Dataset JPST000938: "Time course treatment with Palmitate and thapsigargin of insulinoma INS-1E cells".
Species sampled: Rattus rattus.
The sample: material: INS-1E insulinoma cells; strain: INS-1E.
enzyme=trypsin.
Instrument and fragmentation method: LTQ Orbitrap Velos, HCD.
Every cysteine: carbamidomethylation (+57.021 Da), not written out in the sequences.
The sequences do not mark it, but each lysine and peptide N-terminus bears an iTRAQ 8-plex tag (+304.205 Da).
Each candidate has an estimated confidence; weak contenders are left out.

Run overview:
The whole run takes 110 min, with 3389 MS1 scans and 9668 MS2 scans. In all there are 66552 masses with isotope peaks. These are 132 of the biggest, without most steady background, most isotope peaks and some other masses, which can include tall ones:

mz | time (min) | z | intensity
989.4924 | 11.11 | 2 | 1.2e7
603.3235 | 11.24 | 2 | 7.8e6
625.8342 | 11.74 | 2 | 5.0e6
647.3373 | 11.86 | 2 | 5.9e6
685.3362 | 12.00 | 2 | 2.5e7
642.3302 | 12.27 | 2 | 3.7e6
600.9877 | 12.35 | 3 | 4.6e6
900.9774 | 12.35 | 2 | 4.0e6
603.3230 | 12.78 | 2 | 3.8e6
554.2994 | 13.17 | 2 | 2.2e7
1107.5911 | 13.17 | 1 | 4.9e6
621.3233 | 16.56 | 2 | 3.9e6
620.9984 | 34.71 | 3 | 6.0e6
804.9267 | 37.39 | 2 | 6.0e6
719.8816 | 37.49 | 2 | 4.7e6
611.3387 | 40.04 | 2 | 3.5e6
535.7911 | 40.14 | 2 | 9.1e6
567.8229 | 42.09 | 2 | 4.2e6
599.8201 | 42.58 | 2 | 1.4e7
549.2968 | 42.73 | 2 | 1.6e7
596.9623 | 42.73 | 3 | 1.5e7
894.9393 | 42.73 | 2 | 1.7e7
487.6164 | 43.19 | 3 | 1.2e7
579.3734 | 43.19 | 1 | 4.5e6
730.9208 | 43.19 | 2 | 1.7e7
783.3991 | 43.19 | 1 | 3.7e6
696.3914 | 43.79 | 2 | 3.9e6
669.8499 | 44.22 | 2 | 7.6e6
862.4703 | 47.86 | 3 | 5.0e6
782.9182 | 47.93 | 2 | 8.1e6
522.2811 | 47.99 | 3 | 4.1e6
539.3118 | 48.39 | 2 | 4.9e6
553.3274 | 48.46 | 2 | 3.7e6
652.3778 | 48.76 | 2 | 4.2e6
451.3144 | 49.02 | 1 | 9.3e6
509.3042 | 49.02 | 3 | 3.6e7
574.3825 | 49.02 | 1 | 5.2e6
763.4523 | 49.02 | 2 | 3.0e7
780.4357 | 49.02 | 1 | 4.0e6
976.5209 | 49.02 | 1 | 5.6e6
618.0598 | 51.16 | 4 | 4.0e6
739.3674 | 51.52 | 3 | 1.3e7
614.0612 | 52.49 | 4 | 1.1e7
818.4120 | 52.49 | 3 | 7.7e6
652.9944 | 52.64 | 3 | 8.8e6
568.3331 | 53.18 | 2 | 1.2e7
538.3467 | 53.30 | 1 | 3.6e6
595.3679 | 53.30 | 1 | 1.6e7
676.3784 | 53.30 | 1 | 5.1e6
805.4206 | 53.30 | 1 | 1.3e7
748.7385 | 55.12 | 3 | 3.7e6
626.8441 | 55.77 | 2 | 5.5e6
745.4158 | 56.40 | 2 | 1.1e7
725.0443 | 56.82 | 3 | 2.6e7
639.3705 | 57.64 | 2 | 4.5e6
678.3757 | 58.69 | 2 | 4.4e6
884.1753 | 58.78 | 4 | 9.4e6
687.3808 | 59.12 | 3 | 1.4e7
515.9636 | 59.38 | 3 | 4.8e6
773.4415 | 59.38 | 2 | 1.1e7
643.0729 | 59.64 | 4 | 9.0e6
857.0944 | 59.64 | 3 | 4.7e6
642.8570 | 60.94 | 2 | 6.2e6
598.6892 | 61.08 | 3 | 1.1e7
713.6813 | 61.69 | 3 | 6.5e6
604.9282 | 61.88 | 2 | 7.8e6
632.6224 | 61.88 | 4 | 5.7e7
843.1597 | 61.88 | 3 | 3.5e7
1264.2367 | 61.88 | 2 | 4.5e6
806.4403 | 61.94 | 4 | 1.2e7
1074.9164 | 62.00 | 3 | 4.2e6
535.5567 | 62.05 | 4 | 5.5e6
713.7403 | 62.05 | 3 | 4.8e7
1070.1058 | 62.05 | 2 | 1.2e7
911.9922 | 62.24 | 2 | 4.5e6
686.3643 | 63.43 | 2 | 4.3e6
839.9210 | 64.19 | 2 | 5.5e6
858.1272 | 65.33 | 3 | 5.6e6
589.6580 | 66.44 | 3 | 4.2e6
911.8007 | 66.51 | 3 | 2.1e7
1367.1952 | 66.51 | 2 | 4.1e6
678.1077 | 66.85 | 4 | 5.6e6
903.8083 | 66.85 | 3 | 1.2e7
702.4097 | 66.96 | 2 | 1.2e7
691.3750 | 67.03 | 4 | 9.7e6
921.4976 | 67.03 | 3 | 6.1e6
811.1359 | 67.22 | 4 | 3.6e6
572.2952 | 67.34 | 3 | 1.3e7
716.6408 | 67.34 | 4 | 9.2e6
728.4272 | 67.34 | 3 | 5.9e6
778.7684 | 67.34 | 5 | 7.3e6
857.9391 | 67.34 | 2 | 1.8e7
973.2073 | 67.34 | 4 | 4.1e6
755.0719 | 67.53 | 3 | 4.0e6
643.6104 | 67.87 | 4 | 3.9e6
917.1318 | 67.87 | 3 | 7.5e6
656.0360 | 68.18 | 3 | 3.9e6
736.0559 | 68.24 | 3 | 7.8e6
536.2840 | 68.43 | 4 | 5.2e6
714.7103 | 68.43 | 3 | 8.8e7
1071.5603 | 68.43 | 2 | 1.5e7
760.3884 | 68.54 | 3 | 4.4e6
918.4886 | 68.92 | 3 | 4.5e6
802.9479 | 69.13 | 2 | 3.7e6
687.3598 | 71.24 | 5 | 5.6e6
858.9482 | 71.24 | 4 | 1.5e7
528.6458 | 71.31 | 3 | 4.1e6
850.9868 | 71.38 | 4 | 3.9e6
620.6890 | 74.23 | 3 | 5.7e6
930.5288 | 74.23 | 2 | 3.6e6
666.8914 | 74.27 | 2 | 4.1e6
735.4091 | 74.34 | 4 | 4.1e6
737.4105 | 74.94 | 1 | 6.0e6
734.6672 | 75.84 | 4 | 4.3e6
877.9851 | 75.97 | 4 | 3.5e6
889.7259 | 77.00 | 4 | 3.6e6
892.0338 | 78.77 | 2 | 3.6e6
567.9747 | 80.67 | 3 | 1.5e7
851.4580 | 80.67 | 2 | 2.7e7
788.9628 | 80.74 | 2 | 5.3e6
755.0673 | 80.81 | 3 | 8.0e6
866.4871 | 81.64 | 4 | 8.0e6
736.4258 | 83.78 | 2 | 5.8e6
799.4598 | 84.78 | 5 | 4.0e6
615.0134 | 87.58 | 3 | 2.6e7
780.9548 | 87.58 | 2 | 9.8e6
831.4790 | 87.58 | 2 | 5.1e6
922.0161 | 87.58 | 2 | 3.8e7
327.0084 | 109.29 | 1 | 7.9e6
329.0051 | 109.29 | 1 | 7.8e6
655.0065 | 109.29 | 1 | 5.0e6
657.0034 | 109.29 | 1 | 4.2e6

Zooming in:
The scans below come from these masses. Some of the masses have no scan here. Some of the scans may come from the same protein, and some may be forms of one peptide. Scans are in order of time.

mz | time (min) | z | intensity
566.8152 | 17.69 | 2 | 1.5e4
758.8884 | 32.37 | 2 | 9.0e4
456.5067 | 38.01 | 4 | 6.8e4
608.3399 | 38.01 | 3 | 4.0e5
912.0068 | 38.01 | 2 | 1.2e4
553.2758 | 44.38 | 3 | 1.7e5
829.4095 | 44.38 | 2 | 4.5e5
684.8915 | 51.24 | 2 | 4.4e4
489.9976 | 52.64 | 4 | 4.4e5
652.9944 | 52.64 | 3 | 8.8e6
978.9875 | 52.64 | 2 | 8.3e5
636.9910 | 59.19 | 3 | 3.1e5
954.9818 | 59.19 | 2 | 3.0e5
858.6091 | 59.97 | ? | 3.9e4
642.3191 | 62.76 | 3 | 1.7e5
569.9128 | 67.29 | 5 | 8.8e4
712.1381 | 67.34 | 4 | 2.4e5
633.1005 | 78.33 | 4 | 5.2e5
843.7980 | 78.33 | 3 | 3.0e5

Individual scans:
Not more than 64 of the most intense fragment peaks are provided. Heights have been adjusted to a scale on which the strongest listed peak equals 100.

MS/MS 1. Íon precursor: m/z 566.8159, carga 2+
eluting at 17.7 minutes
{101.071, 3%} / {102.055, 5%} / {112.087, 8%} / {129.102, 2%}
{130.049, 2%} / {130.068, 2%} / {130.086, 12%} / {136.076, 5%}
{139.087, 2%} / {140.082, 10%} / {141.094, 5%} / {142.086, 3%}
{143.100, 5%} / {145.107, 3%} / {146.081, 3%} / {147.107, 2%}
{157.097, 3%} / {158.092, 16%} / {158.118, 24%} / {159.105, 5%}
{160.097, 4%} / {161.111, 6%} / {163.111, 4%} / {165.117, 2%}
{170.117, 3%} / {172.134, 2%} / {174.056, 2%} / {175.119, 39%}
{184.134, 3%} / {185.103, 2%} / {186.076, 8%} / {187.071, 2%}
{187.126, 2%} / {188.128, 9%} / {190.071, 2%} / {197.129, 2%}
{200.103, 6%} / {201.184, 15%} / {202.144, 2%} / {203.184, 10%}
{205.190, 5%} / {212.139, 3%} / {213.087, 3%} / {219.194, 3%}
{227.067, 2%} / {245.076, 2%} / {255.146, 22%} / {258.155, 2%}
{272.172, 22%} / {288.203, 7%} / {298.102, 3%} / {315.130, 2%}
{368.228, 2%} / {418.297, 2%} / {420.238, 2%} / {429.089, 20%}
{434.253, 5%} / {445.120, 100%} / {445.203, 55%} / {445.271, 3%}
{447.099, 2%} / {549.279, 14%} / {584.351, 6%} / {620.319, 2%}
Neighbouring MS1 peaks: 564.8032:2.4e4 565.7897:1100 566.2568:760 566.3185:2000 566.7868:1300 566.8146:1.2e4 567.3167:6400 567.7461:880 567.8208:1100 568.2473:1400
Peaks accounted for: 175.12 = y1+, 272.17 = y2+, 584.35 = y5+, 434.25 = b1+, 549.28 = b2+, 620.32 = b3+, 158.09 = y1-NH3+, 255.15 = y2-NH3+, 368.23 = y3-NH3+, 315.13 = DAQ internal, 101.07 = immonium Q, 102.06 = immonium E, 112.09 = immonium R-NH3
Peptide call: EDAQLPR - very high
Source protein: Small ArfGAP2 (Smap2, A0A8J8XM71, Rattus norvegicus)

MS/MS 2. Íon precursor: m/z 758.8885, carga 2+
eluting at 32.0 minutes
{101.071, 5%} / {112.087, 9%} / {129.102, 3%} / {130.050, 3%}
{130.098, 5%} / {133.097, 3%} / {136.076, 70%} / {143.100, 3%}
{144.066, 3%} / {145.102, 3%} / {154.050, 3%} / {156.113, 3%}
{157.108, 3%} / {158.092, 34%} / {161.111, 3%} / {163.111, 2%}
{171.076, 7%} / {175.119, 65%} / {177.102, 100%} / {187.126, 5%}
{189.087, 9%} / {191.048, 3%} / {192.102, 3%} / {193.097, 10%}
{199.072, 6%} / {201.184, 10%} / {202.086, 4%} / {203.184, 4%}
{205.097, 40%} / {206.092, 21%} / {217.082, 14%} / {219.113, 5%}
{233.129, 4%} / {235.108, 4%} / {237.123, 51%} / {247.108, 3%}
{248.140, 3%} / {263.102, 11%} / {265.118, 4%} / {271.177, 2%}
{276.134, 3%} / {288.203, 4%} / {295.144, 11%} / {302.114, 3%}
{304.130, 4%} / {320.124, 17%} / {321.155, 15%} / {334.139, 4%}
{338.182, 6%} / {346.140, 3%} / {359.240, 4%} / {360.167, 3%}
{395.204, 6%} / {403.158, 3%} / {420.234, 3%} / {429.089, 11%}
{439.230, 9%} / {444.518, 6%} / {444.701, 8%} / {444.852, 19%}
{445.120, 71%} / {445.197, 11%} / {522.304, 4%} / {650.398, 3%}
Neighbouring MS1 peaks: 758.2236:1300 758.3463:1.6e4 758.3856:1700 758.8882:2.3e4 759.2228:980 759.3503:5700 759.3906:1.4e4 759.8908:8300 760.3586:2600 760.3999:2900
Peaks accounted for: none made
Peptide call: unassigned

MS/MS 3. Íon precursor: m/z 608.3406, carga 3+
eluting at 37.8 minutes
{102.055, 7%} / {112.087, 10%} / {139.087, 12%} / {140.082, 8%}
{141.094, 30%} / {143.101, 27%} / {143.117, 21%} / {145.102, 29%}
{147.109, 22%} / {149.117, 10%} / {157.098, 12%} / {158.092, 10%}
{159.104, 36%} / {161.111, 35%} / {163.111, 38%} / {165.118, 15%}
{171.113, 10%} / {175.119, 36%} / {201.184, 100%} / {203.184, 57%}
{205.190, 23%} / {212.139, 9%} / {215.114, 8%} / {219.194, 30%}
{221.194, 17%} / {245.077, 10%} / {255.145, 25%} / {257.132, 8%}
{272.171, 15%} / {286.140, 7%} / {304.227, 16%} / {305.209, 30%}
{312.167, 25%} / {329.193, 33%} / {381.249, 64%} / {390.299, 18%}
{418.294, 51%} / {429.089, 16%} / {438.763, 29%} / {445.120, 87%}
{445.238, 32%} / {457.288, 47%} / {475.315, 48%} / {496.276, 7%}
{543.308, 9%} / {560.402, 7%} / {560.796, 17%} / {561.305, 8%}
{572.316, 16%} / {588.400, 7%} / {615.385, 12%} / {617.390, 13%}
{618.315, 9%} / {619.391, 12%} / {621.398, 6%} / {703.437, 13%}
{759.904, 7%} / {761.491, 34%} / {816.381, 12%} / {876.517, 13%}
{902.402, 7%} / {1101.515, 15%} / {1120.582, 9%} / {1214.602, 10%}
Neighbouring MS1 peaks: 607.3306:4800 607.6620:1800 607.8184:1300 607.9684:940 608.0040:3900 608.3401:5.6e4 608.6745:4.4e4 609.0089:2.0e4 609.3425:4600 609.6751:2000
Peaks accounted for: 175.12 = y1+, 272.17 = y2+, 329.19 = y3+, 761.49 = y4+, 381.25 = y4++, 876.52 = y5+, 438.76 = y5++, 496.28 = y6++, 1120.58 = y7+, 560.80 = y7++, 618.32 = y8++, 418.29 = b1+, 475.32 = b2+, 588.40 = b3+, 703.44 = b4+, 158.09 = y1-NH3+, 255.15 = y2-NH3+, 312.17 = y3-NH3+, 390.30 = a1+, 560.40 = a3+, 286.14 = GID internal, 102.06 = immonium E, 112.09 = immonium R-NH3, 305.21 = tag ion, 561.31 = y7++ 13C
Peptide call: IGIDEDDKGPR - very high
Source protein: Bromodomain-containing protein 2 (Brd2, Q6MGA9, Rattus norvegicus)

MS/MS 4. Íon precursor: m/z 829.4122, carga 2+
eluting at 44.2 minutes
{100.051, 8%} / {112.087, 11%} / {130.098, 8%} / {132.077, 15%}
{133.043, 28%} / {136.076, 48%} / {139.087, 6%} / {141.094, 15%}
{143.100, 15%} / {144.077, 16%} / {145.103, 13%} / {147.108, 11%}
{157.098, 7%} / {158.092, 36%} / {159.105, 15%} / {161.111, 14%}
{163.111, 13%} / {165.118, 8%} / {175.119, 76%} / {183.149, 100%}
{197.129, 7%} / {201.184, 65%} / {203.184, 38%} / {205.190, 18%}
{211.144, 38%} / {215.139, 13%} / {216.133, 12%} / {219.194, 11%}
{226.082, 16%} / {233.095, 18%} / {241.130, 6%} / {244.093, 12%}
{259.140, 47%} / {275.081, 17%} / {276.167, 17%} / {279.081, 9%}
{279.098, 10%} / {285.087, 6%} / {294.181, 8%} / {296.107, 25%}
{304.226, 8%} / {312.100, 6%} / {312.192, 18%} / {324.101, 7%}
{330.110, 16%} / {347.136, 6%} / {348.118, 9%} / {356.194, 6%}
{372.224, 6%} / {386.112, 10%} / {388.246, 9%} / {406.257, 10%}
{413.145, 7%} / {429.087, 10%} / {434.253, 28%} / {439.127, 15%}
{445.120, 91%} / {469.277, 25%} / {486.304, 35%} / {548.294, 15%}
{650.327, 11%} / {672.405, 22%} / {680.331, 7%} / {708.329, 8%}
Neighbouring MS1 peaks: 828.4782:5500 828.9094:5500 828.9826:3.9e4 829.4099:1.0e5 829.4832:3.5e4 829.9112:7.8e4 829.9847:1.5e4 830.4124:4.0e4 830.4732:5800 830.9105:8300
Peaks accounted for: 175.12 = y1+, 276.17 = y2+, 486.30 = y4+, 672.41 = y6+, 434.25 = b1+, 548.29 = b2+, 708.33 = b3+, 158.09 = y1-NH3+, 259.14 = y2-NH3+, 372.22 = y3-NH3+, 469.28 = y4-NH3+, 406.26 = a1+, 680.33 = a3+, 294.18 = PIT-H2O internal, 312.19 = PIT internal, 439.13 = CYD internal, 112.09 = immonium R-NH3, 133.04 = immonium C(cam), 136.08 = immonium Y
Peptide call: ENCYDSVPITR - very high
Source protein: Coronin (Coro2a, A0A0G2QC56, Rattus norvegicus)

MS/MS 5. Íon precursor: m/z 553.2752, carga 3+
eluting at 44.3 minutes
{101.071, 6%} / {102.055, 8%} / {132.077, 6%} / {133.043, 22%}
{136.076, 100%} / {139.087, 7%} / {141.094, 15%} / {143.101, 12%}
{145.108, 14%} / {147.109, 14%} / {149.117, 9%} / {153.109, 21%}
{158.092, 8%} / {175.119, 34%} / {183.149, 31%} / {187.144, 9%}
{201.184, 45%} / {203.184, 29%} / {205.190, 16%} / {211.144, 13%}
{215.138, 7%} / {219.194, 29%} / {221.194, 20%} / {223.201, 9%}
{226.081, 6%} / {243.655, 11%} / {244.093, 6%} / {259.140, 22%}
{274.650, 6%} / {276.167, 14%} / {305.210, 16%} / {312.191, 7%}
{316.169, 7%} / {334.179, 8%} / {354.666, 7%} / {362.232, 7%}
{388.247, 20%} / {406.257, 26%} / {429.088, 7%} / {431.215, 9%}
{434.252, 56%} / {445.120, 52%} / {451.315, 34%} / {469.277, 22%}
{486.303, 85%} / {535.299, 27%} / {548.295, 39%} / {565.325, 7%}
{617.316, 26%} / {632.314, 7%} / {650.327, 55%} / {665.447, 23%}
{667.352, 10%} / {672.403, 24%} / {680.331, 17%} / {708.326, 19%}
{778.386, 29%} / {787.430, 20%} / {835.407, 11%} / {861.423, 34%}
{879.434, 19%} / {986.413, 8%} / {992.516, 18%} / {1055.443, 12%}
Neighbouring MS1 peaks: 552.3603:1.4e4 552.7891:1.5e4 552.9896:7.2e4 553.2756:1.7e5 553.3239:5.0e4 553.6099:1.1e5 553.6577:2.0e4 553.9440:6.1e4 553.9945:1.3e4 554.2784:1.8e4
The same neutral mass as scan 4, at another charge and at about the same time. Shared peaks include scan 4's b1+, b2+, b3+, y1+, y2+, y4+ and y6+.
Peaks accounted for: 175.12 = y1+, 276.17 = y2+, 486.30 = y4+, 243.66 = y4++, 672.40 = y6+, 787.43 = y7+, 434.25 = b1+, 548.30 = b2+, 708.33 = b3+, 986.41 = b5+, 158.09 = y1-NH3+, 259.14 = y2-NH3+, 469.28 = y4-NH3+, 1055.44 = b6-H2O+, 406.26 = a1+, 680.33 = a3+, 312.19 = PIT internal, 102.06 = immonium E, 133.04 = immonium C(cam), 136.08 = immonium Y, 305.21 = tag ion
Peptide call: ENCYDSVPITR - very high
Source protein: Coronin (Coro2a, A0A0G2QC56, Rattus norvegicus)

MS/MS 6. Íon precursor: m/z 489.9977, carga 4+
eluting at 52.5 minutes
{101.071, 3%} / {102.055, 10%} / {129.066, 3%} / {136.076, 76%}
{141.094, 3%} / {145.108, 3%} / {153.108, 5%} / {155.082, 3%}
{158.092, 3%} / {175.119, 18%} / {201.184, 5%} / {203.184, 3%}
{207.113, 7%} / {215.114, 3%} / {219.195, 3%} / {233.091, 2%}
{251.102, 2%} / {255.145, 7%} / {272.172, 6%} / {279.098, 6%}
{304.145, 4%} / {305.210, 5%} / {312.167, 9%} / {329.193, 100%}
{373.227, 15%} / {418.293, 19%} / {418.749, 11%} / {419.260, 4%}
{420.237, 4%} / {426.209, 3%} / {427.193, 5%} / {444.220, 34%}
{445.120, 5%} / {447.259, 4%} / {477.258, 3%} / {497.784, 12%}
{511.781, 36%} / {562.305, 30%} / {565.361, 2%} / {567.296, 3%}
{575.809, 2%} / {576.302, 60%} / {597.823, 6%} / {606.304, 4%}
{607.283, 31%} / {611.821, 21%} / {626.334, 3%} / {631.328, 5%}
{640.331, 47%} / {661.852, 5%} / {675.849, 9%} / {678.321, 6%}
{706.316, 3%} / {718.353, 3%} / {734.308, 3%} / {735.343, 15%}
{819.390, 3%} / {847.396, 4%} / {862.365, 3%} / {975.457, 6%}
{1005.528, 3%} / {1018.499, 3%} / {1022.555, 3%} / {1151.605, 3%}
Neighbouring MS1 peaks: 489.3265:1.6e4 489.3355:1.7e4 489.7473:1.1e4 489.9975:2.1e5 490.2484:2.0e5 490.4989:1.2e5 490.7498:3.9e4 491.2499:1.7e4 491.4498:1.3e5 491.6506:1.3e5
Peaks accounted for: 175.12 = y1+, 272.17 = y2+, 329.19 = y3+, 444.22 = y4+, 607.28 = y5+, 304.15 = y5++, 678.32 = y6+, 735.34 = y7+, 418.29 = b1+, 565.36 = b2+, 418.75 = b4++, 447.26 = b5++, 1022.56 = b6+, 511.78 = b6++, 1151.61 = b7+, 576.30 = b7++, 611.82 = b8++, 640.33 = b9++, 675.85 = b10++, 158.09 = y1-NH3+, 255.15 = y2-NH3+, 312.17 = y3-NH3+, 426.21 = y4-H2O+, 427.19 = y4-NH3+, 1005.53 = b6-NH3+, 567.30 = b7-H2O++, 631.33 = b9-H2O++, 101.07 = AG-CO internal, 129.07 = AG internal, 155.08 = GP internal, 251.10 = YD-CO internal, 279.10 = YD internal, 102.06 = immonium E, 136.08 = immonium Y, 305.21 = tag ion
Peptide call: IFRDGEEAGAYDGPR - very high
Source protein: Protein disulfide-isomerase A3 (Pdia3, P11598, Rattus norvegicus)

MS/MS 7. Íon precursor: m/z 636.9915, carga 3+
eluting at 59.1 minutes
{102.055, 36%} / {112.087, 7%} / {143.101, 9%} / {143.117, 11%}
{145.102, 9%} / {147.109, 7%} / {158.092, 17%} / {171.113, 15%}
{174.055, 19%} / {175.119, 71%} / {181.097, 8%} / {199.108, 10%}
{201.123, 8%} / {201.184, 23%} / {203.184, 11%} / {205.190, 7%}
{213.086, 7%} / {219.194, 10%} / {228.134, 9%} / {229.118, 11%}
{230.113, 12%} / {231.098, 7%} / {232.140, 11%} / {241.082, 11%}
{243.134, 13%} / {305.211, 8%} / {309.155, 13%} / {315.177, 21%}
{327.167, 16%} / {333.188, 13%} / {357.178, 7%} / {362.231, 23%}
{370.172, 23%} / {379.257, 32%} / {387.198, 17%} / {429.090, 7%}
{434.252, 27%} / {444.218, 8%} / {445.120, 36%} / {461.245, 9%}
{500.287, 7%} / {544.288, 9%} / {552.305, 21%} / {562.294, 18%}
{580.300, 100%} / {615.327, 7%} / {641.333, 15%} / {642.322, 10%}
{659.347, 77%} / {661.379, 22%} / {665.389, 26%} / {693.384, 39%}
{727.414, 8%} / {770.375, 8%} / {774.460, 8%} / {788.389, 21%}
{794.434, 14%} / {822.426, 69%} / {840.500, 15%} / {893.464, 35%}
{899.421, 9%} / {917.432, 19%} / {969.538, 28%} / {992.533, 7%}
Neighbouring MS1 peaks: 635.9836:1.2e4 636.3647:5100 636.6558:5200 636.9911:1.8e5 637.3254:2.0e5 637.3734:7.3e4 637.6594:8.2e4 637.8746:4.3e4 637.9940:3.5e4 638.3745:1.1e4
Peaks accounted for: 175.12 = y1+, 232.14 = y2+, 333.19 = y3+, 461.25 = y4+, 562.29 = y5+, 659.35 = y6+, 788.39 = y7+, 917.43 = y8+, 362.23 = b1+, 580.30 = b2+, 693.38 = b3+, 822.43 = b4+, 893.46 = b5+, 992.53 = b6+, 158.09 = y1-NH3+, 315.18 = y3-H2O+, 444.22 = y4-NH3+, 641.33 = y6-H2O+, 642.32 = y6-NH3+, 770.38 = y7-H2O+, 899.42 = y8-H2O+, 552.31 = a2+, 665.39 = a3+, 794.43 = a4+, 143.12 = AV-CO internal, 171.11 = AV internal, 181.10 = PT-H2O internal, 199.11 = PT internal, 201.12 = VE-CO internal, 229.12 = VE internal, 230.11 = TQ internal, 243.13 = LE internal, 309.16 = PTQ-H2O internal, 327.17 = PTQ internal, 102.06 = immonium E, 112.09 = immonium R-NH3, 305.21 = tag ion
Peptide call: GW[+31.9898]LEAVEEPTQTGR - high
Source protein: Cullin-associated NEDD8-dissociated protein 2 (Cand2, Q9R0L4, Rattus norvegicus)

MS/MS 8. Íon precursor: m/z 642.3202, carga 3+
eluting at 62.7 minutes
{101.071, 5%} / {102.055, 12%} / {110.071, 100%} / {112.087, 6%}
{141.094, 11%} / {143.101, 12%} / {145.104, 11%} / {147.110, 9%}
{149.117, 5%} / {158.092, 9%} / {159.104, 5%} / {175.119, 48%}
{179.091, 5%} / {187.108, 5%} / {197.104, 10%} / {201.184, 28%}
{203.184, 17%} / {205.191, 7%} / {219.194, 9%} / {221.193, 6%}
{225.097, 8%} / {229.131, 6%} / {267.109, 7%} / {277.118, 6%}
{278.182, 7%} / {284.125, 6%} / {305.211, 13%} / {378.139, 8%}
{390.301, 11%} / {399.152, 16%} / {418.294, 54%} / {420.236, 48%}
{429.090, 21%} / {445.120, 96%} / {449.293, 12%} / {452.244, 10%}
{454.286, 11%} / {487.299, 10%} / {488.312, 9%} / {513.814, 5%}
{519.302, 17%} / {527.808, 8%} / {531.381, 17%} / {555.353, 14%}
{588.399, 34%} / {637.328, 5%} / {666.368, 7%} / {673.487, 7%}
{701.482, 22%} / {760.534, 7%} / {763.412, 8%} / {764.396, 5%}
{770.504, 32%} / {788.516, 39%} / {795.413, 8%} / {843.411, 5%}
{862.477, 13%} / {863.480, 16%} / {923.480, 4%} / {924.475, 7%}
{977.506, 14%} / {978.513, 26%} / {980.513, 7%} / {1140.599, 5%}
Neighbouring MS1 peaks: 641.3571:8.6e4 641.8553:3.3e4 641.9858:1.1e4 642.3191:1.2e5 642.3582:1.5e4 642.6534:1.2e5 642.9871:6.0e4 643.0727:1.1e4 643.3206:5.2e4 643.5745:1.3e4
Peaks accounted for: none made
Peptide call: unidentified

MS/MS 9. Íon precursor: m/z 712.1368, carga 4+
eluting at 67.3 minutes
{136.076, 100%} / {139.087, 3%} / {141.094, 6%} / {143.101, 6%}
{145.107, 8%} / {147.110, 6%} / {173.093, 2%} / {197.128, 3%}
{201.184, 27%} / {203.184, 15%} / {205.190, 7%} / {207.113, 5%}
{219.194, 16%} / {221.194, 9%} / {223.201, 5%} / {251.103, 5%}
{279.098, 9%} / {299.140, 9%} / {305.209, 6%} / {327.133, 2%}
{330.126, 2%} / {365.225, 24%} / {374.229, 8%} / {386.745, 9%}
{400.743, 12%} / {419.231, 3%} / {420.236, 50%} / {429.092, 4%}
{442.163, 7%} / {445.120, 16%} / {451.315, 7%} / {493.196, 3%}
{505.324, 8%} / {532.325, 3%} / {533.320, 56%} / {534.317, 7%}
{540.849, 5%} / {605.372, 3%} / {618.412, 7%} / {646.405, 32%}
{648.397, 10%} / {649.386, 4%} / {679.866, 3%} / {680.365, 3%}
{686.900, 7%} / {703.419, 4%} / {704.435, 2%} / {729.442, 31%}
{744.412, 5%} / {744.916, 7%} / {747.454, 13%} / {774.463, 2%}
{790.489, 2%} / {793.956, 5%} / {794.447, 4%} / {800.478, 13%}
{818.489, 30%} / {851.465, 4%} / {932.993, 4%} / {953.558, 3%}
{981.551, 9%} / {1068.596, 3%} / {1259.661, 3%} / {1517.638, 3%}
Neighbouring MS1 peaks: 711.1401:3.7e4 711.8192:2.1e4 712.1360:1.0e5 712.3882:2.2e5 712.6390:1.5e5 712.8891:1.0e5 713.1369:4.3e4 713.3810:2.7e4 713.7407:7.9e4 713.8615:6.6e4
Peaks accounted for: 451.32 = y1+, 648.40 = y3+, 540.85 = y4++, 605.37 = y5++, 686.90 = y6++, 744.41 = y7++, 793.96 = y8++, 851.47 = y9++, 932.99 = y10++, 420.24 = b1+, 533.32 = b2+, 646.41 = b3+, 747.45 = b4+, 818.49 = b5+, 981.55 = b6+, 729.44 = b4-H2O+, 800.48 = b5-H2O+, 505.32 = a2+, 618.41 = a3+, 790.49 = a5+, 953.56 = a6+, 173.09 = TA internal, 251.10 = YD-CO internal, 279.10 = YD internal, 299.14 = YY-CO internal, 327.13 = YY internal, 330.13 = DVD internal, 442.16 = YYD internal, 493.20 = YDVD internal, 136.08 = immonium Y, 305.21 = tag ion, 534.32 = b2+ 13C, 744.92 = y7++ 13C, 794.45 = y8++ 13C
Peptide call: DLLTAYYDVDYEKNT[-18.0106]K - high
Source protein: Protein disulfide-isomerase A3 (Pdia3, P11598, Rattus norvegicus)

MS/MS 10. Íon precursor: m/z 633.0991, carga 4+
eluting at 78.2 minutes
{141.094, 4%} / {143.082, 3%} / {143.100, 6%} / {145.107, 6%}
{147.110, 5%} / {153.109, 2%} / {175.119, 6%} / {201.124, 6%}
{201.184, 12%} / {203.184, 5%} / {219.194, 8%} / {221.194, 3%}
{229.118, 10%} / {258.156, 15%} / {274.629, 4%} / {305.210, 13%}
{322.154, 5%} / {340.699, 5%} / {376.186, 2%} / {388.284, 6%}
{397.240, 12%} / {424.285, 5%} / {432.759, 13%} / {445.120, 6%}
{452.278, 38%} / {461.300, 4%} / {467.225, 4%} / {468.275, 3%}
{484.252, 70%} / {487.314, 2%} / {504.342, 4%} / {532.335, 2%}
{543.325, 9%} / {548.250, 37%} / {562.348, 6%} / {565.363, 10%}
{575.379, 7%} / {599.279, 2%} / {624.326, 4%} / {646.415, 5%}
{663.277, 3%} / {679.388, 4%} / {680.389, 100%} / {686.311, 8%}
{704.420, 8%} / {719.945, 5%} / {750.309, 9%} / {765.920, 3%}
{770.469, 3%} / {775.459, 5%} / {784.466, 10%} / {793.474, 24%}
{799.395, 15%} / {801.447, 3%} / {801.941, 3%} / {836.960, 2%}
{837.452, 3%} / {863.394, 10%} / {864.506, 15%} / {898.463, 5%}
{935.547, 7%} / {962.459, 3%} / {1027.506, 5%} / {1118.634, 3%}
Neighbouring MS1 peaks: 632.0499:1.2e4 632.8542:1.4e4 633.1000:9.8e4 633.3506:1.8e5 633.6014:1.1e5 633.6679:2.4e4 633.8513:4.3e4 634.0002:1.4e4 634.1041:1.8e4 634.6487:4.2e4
Peaks accounted for: 175.12 = y1+, 322.15 = y2+, 548.25 = y4+, 274.63 = y4++, 663.28 = y5+, 750.31 = y6+, 863.39 = y7+, 962.46 = y8+, 452.28 = b1+, 565.36 = b2+, 680.39 = b3+, 793.47 = b4+, 864.51 = b5+, 935.55 = b6+, 719.95 = b8++, 784.47 = b9++, 258.16 = y2-CH4SO+, 484.25 = y4-CH4SO+, 599.28 = y5-CH4SO+, 686.31 = y6-CH4SO+, 799.40 = y7-CH4SO+, 898.46 = y8-CH4SO+, 1027.51 = y9-CH4SO+, 775.46 = b4-H2O+, 424.29 = a1+, 143.08 = AA internal, 201.12 = LS internal, 229.12 = ID internal, 504.34 = AK internal, 562.35 = KE internal, 575.38 = AAK internal, 646.42 = AAAK internal, 704.42 = AAKE internal, 305.21 = tag ion
Peptide call: FIDIAAAKEVLSDPEM[+15.9949]R - very high
Source protein: DnaJ homolog subfamily C member 3 (Dnajc3, Q9R0T3, Rattus norvegicus)

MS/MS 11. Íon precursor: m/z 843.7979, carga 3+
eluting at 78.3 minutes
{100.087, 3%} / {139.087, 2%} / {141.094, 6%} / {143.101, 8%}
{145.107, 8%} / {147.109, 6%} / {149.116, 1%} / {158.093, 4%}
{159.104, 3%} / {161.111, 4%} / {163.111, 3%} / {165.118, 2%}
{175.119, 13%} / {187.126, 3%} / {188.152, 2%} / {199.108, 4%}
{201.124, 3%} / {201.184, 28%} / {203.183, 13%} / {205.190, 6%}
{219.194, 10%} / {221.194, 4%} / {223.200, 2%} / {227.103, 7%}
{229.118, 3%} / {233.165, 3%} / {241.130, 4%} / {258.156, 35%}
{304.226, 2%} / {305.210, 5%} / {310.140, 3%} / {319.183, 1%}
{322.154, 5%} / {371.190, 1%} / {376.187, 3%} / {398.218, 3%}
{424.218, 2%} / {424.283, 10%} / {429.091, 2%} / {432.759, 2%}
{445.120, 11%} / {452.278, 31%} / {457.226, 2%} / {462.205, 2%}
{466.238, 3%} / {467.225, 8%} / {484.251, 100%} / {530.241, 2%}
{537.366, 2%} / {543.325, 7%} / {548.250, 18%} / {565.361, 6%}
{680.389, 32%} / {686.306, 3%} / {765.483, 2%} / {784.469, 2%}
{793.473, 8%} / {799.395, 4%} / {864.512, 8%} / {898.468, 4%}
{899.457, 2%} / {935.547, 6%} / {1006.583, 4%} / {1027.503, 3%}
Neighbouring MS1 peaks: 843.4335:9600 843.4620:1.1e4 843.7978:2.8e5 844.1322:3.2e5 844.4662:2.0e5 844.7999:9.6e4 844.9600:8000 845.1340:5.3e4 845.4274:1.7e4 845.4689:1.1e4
The same neutral mass as scan 10, in a different charge state and at about the same time. Recurring here: scan 10's b3+, b4+, b5+, b6+, b9++, y1+, y2+ and y4+.
Peaks accounted for: 175.12 = y1+, 322.15 = y2+, 548.25 = y4+, 452.28 = b1+, 565.36 = b2+, 680.39 = b3+, 793.47 = b4+, 864.51 = b5+, 935.55 = b6+, 1006.58 = b7+, 784.47 = b9++, 158.09 = y1-NH3+, 258.16 = y2-CH4SO+, 484.25 = y4-CH4SO+, 530.24 = y4-H2O+, 686.31 = y6-CH4SO+, 799.40 = y7-CH4SO+, 898.47 = y8-CH4SO+, 1027.50 = y9-CH4SO+, 424.28 = a1+, 537.37 = a2+, 765.48 = a4+, 371.19 = DIAA internal, 305.21 = tag ion, 899.46 = y8-CH4SO+ 13C
Peptide call: FIDIAAAKEVLSDPEM[+15.9949]R - very high
Source protein: DnaJ homolog subfamily C member 3 (Dnajc3, Q9R0T3, Rattus norvegicus)

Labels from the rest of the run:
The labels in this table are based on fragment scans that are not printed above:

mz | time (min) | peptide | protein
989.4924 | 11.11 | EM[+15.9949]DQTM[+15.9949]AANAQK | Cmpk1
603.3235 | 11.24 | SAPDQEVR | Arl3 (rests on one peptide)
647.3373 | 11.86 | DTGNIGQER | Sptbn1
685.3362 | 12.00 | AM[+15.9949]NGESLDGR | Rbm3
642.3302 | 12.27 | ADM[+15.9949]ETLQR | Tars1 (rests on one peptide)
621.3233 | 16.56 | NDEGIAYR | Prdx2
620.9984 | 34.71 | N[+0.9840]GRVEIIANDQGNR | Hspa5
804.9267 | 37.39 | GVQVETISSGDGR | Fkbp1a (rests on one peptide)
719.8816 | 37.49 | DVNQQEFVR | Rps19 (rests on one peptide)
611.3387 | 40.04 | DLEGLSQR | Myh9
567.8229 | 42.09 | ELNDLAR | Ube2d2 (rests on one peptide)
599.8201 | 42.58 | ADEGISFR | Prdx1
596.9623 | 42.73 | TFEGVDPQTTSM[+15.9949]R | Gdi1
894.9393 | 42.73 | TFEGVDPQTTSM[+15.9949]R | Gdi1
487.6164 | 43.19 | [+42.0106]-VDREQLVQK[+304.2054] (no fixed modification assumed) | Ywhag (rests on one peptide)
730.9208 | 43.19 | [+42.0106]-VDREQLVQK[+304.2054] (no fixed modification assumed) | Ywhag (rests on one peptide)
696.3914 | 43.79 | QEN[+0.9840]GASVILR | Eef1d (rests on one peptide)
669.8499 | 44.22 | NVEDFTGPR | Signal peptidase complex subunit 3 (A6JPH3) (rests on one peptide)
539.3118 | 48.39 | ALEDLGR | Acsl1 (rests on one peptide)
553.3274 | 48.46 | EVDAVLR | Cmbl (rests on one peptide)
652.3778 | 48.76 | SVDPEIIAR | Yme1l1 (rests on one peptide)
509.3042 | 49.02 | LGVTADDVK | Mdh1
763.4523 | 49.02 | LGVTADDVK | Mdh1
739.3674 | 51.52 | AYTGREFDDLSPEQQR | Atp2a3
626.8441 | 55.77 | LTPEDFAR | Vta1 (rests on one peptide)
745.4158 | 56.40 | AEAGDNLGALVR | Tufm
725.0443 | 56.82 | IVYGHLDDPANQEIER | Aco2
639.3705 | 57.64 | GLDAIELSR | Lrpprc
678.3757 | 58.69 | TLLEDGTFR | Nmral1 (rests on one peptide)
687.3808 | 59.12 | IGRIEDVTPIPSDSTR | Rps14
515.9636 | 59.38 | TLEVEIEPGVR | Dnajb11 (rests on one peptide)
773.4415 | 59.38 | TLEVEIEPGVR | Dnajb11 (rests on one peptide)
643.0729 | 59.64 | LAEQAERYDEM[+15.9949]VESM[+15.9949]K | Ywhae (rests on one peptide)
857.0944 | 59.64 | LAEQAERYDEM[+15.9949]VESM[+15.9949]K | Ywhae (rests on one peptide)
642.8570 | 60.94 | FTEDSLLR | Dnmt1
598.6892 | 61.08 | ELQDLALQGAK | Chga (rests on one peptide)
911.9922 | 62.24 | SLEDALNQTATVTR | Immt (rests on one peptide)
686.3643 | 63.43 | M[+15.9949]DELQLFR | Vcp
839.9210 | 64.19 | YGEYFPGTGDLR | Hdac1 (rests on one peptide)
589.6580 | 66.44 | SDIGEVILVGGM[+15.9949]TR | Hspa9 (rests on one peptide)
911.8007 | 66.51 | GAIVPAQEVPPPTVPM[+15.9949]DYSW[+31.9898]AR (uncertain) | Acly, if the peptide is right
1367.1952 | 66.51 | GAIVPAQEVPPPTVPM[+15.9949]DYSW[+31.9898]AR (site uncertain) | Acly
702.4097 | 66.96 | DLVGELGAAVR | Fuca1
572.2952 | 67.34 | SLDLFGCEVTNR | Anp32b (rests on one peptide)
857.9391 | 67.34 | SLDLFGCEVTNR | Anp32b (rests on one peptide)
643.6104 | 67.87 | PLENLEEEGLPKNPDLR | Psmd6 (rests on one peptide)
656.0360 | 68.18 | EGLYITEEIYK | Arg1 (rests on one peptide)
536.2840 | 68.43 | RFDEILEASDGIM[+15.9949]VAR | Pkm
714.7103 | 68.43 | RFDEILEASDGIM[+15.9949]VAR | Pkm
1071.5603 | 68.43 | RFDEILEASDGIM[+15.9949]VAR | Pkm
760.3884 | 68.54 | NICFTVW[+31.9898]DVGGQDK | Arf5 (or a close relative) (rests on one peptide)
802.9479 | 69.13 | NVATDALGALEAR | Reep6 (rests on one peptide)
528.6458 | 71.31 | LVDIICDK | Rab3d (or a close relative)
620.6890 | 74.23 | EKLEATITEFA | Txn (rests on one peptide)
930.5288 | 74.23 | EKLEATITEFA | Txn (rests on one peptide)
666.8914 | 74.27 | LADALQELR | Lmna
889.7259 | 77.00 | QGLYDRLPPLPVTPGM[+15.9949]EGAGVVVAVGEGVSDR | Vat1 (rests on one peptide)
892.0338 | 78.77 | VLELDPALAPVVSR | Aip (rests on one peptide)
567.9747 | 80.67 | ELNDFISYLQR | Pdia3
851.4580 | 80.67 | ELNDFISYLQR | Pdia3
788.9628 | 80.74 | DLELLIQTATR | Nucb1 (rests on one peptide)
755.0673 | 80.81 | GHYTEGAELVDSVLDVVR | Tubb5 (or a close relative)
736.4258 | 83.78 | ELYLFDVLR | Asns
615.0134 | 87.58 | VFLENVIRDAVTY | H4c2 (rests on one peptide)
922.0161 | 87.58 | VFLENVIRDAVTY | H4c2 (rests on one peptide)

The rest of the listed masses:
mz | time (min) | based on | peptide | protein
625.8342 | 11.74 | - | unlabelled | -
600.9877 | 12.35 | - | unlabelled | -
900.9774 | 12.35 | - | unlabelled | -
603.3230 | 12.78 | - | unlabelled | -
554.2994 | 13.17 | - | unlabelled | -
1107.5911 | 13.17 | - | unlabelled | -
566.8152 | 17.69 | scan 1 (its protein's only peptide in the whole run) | EDAQLPR | Smap2 (rests on one peptide)
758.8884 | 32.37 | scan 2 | unlabelled | -
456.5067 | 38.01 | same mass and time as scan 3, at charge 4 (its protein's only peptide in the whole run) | IGIDEDDKGPR | Brd2 (rests on one peptide)
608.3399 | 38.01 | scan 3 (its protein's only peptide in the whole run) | IGIDEDDKGPR | Brd2 (rests on one peptide)
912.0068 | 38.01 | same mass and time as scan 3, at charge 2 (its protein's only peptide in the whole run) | IGIDEDDKGPR | Brd2 (rests on one peptide)
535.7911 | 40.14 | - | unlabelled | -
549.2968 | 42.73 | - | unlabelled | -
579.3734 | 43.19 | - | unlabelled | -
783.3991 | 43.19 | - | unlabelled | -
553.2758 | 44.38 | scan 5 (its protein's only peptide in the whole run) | ENCYDSVPITR | Coro2a (rests on one peptide)
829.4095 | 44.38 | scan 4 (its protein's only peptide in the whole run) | ENCYDSVPITR | Coro2a (rests on one peptide)
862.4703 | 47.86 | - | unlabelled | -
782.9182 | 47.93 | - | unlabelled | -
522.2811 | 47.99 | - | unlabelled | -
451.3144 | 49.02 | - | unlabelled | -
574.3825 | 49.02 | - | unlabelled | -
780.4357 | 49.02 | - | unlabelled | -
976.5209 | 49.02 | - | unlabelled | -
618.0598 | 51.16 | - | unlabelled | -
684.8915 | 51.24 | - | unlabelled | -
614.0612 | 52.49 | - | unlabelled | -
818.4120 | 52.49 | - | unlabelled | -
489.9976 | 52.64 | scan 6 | IFRDGEEAGAYDGPR | Pdia3
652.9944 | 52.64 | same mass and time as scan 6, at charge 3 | IFRDGEEAGAYDGPR | Pdia3
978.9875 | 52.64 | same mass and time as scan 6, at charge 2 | IFRDGEEAGAYDGPR | Pdia3
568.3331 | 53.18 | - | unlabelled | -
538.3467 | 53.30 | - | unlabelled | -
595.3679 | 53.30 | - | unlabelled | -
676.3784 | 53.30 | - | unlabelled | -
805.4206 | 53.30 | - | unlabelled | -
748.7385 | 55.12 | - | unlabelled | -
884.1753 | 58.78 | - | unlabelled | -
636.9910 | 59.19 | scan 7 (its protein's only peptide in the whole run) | GW[+31.9898]LEAVEEPTQTGR | Cand2 (rests on one peptide)
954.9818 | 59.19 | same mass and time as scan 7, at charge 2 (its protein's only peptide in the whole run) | GW[+31.9898]LEAVEEPTQTGR | Cand2 (rests on one peptide)
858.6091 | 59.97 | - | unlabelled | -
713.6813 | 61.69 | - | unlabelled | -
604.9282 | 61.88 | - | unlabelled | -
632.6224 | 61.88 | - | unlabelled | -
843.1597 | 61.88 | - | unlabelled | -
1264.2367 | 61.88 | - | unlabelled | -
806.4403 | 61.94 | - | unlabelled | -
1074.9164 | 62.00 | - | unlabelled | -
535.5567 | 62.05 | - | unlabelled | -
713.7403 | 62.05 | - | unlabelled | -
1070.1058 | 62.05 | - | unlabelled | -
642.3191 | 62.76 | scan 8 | unlabelled | -
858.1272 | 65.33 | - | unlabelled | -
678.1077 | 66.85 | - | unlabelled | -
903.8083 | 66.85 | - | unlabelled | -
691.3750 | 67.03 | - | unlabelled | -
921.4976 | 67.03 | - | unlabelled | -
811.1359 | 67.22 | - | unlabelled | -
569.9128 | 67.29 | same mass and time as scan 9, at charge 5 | DLLTAYYDVDYEKNT[-18.0106]K | Pdia3
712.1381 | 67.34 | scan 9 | DLLTAYYDVDYEKNT[-18.0106]K | Pdia3
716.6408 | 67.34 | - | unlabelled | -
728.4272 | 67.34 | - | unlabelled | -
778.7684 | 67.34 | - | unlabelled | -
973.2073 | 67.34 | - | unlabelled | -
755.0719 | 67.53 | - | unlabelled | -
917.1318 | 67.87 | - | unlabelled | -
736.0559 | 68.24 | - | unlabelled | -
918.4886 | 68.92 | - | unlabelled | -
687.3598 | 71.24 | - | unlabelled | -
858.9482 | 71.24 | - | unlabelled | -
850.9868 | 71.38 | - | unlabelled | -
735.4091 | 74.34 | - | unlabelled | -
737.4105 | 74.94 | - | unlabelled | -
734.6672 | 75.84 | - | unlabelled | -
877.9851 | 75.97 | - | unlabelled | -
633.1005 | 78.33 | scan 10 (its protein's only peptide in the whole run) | FIDIAAAKEVLSDPEM[+15.9949]R | Dnajc3 (rests on one peptide)
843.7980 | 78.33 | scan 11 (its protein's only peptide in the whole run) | FIDIAAAKEVLSDPEM[+15.9949]R | Dnajc3 (rests on one peptide)
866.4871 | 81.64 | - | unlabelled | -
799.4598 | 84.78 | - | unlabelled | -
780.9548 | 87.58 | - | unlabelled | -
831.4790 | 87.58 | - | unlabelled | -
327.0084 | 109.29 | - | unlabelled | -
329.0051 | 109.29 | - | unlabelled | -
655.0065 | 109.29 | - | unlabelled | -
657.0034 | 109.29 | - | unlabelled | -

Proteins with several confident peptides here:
- Scans 6 and 9: 2 peptides of Protein disulfide-isomerase A3 (Pdia3, P11598, Rattus norvegicus). These scans cover residues 105-119 and 259-274 of its 505 residues.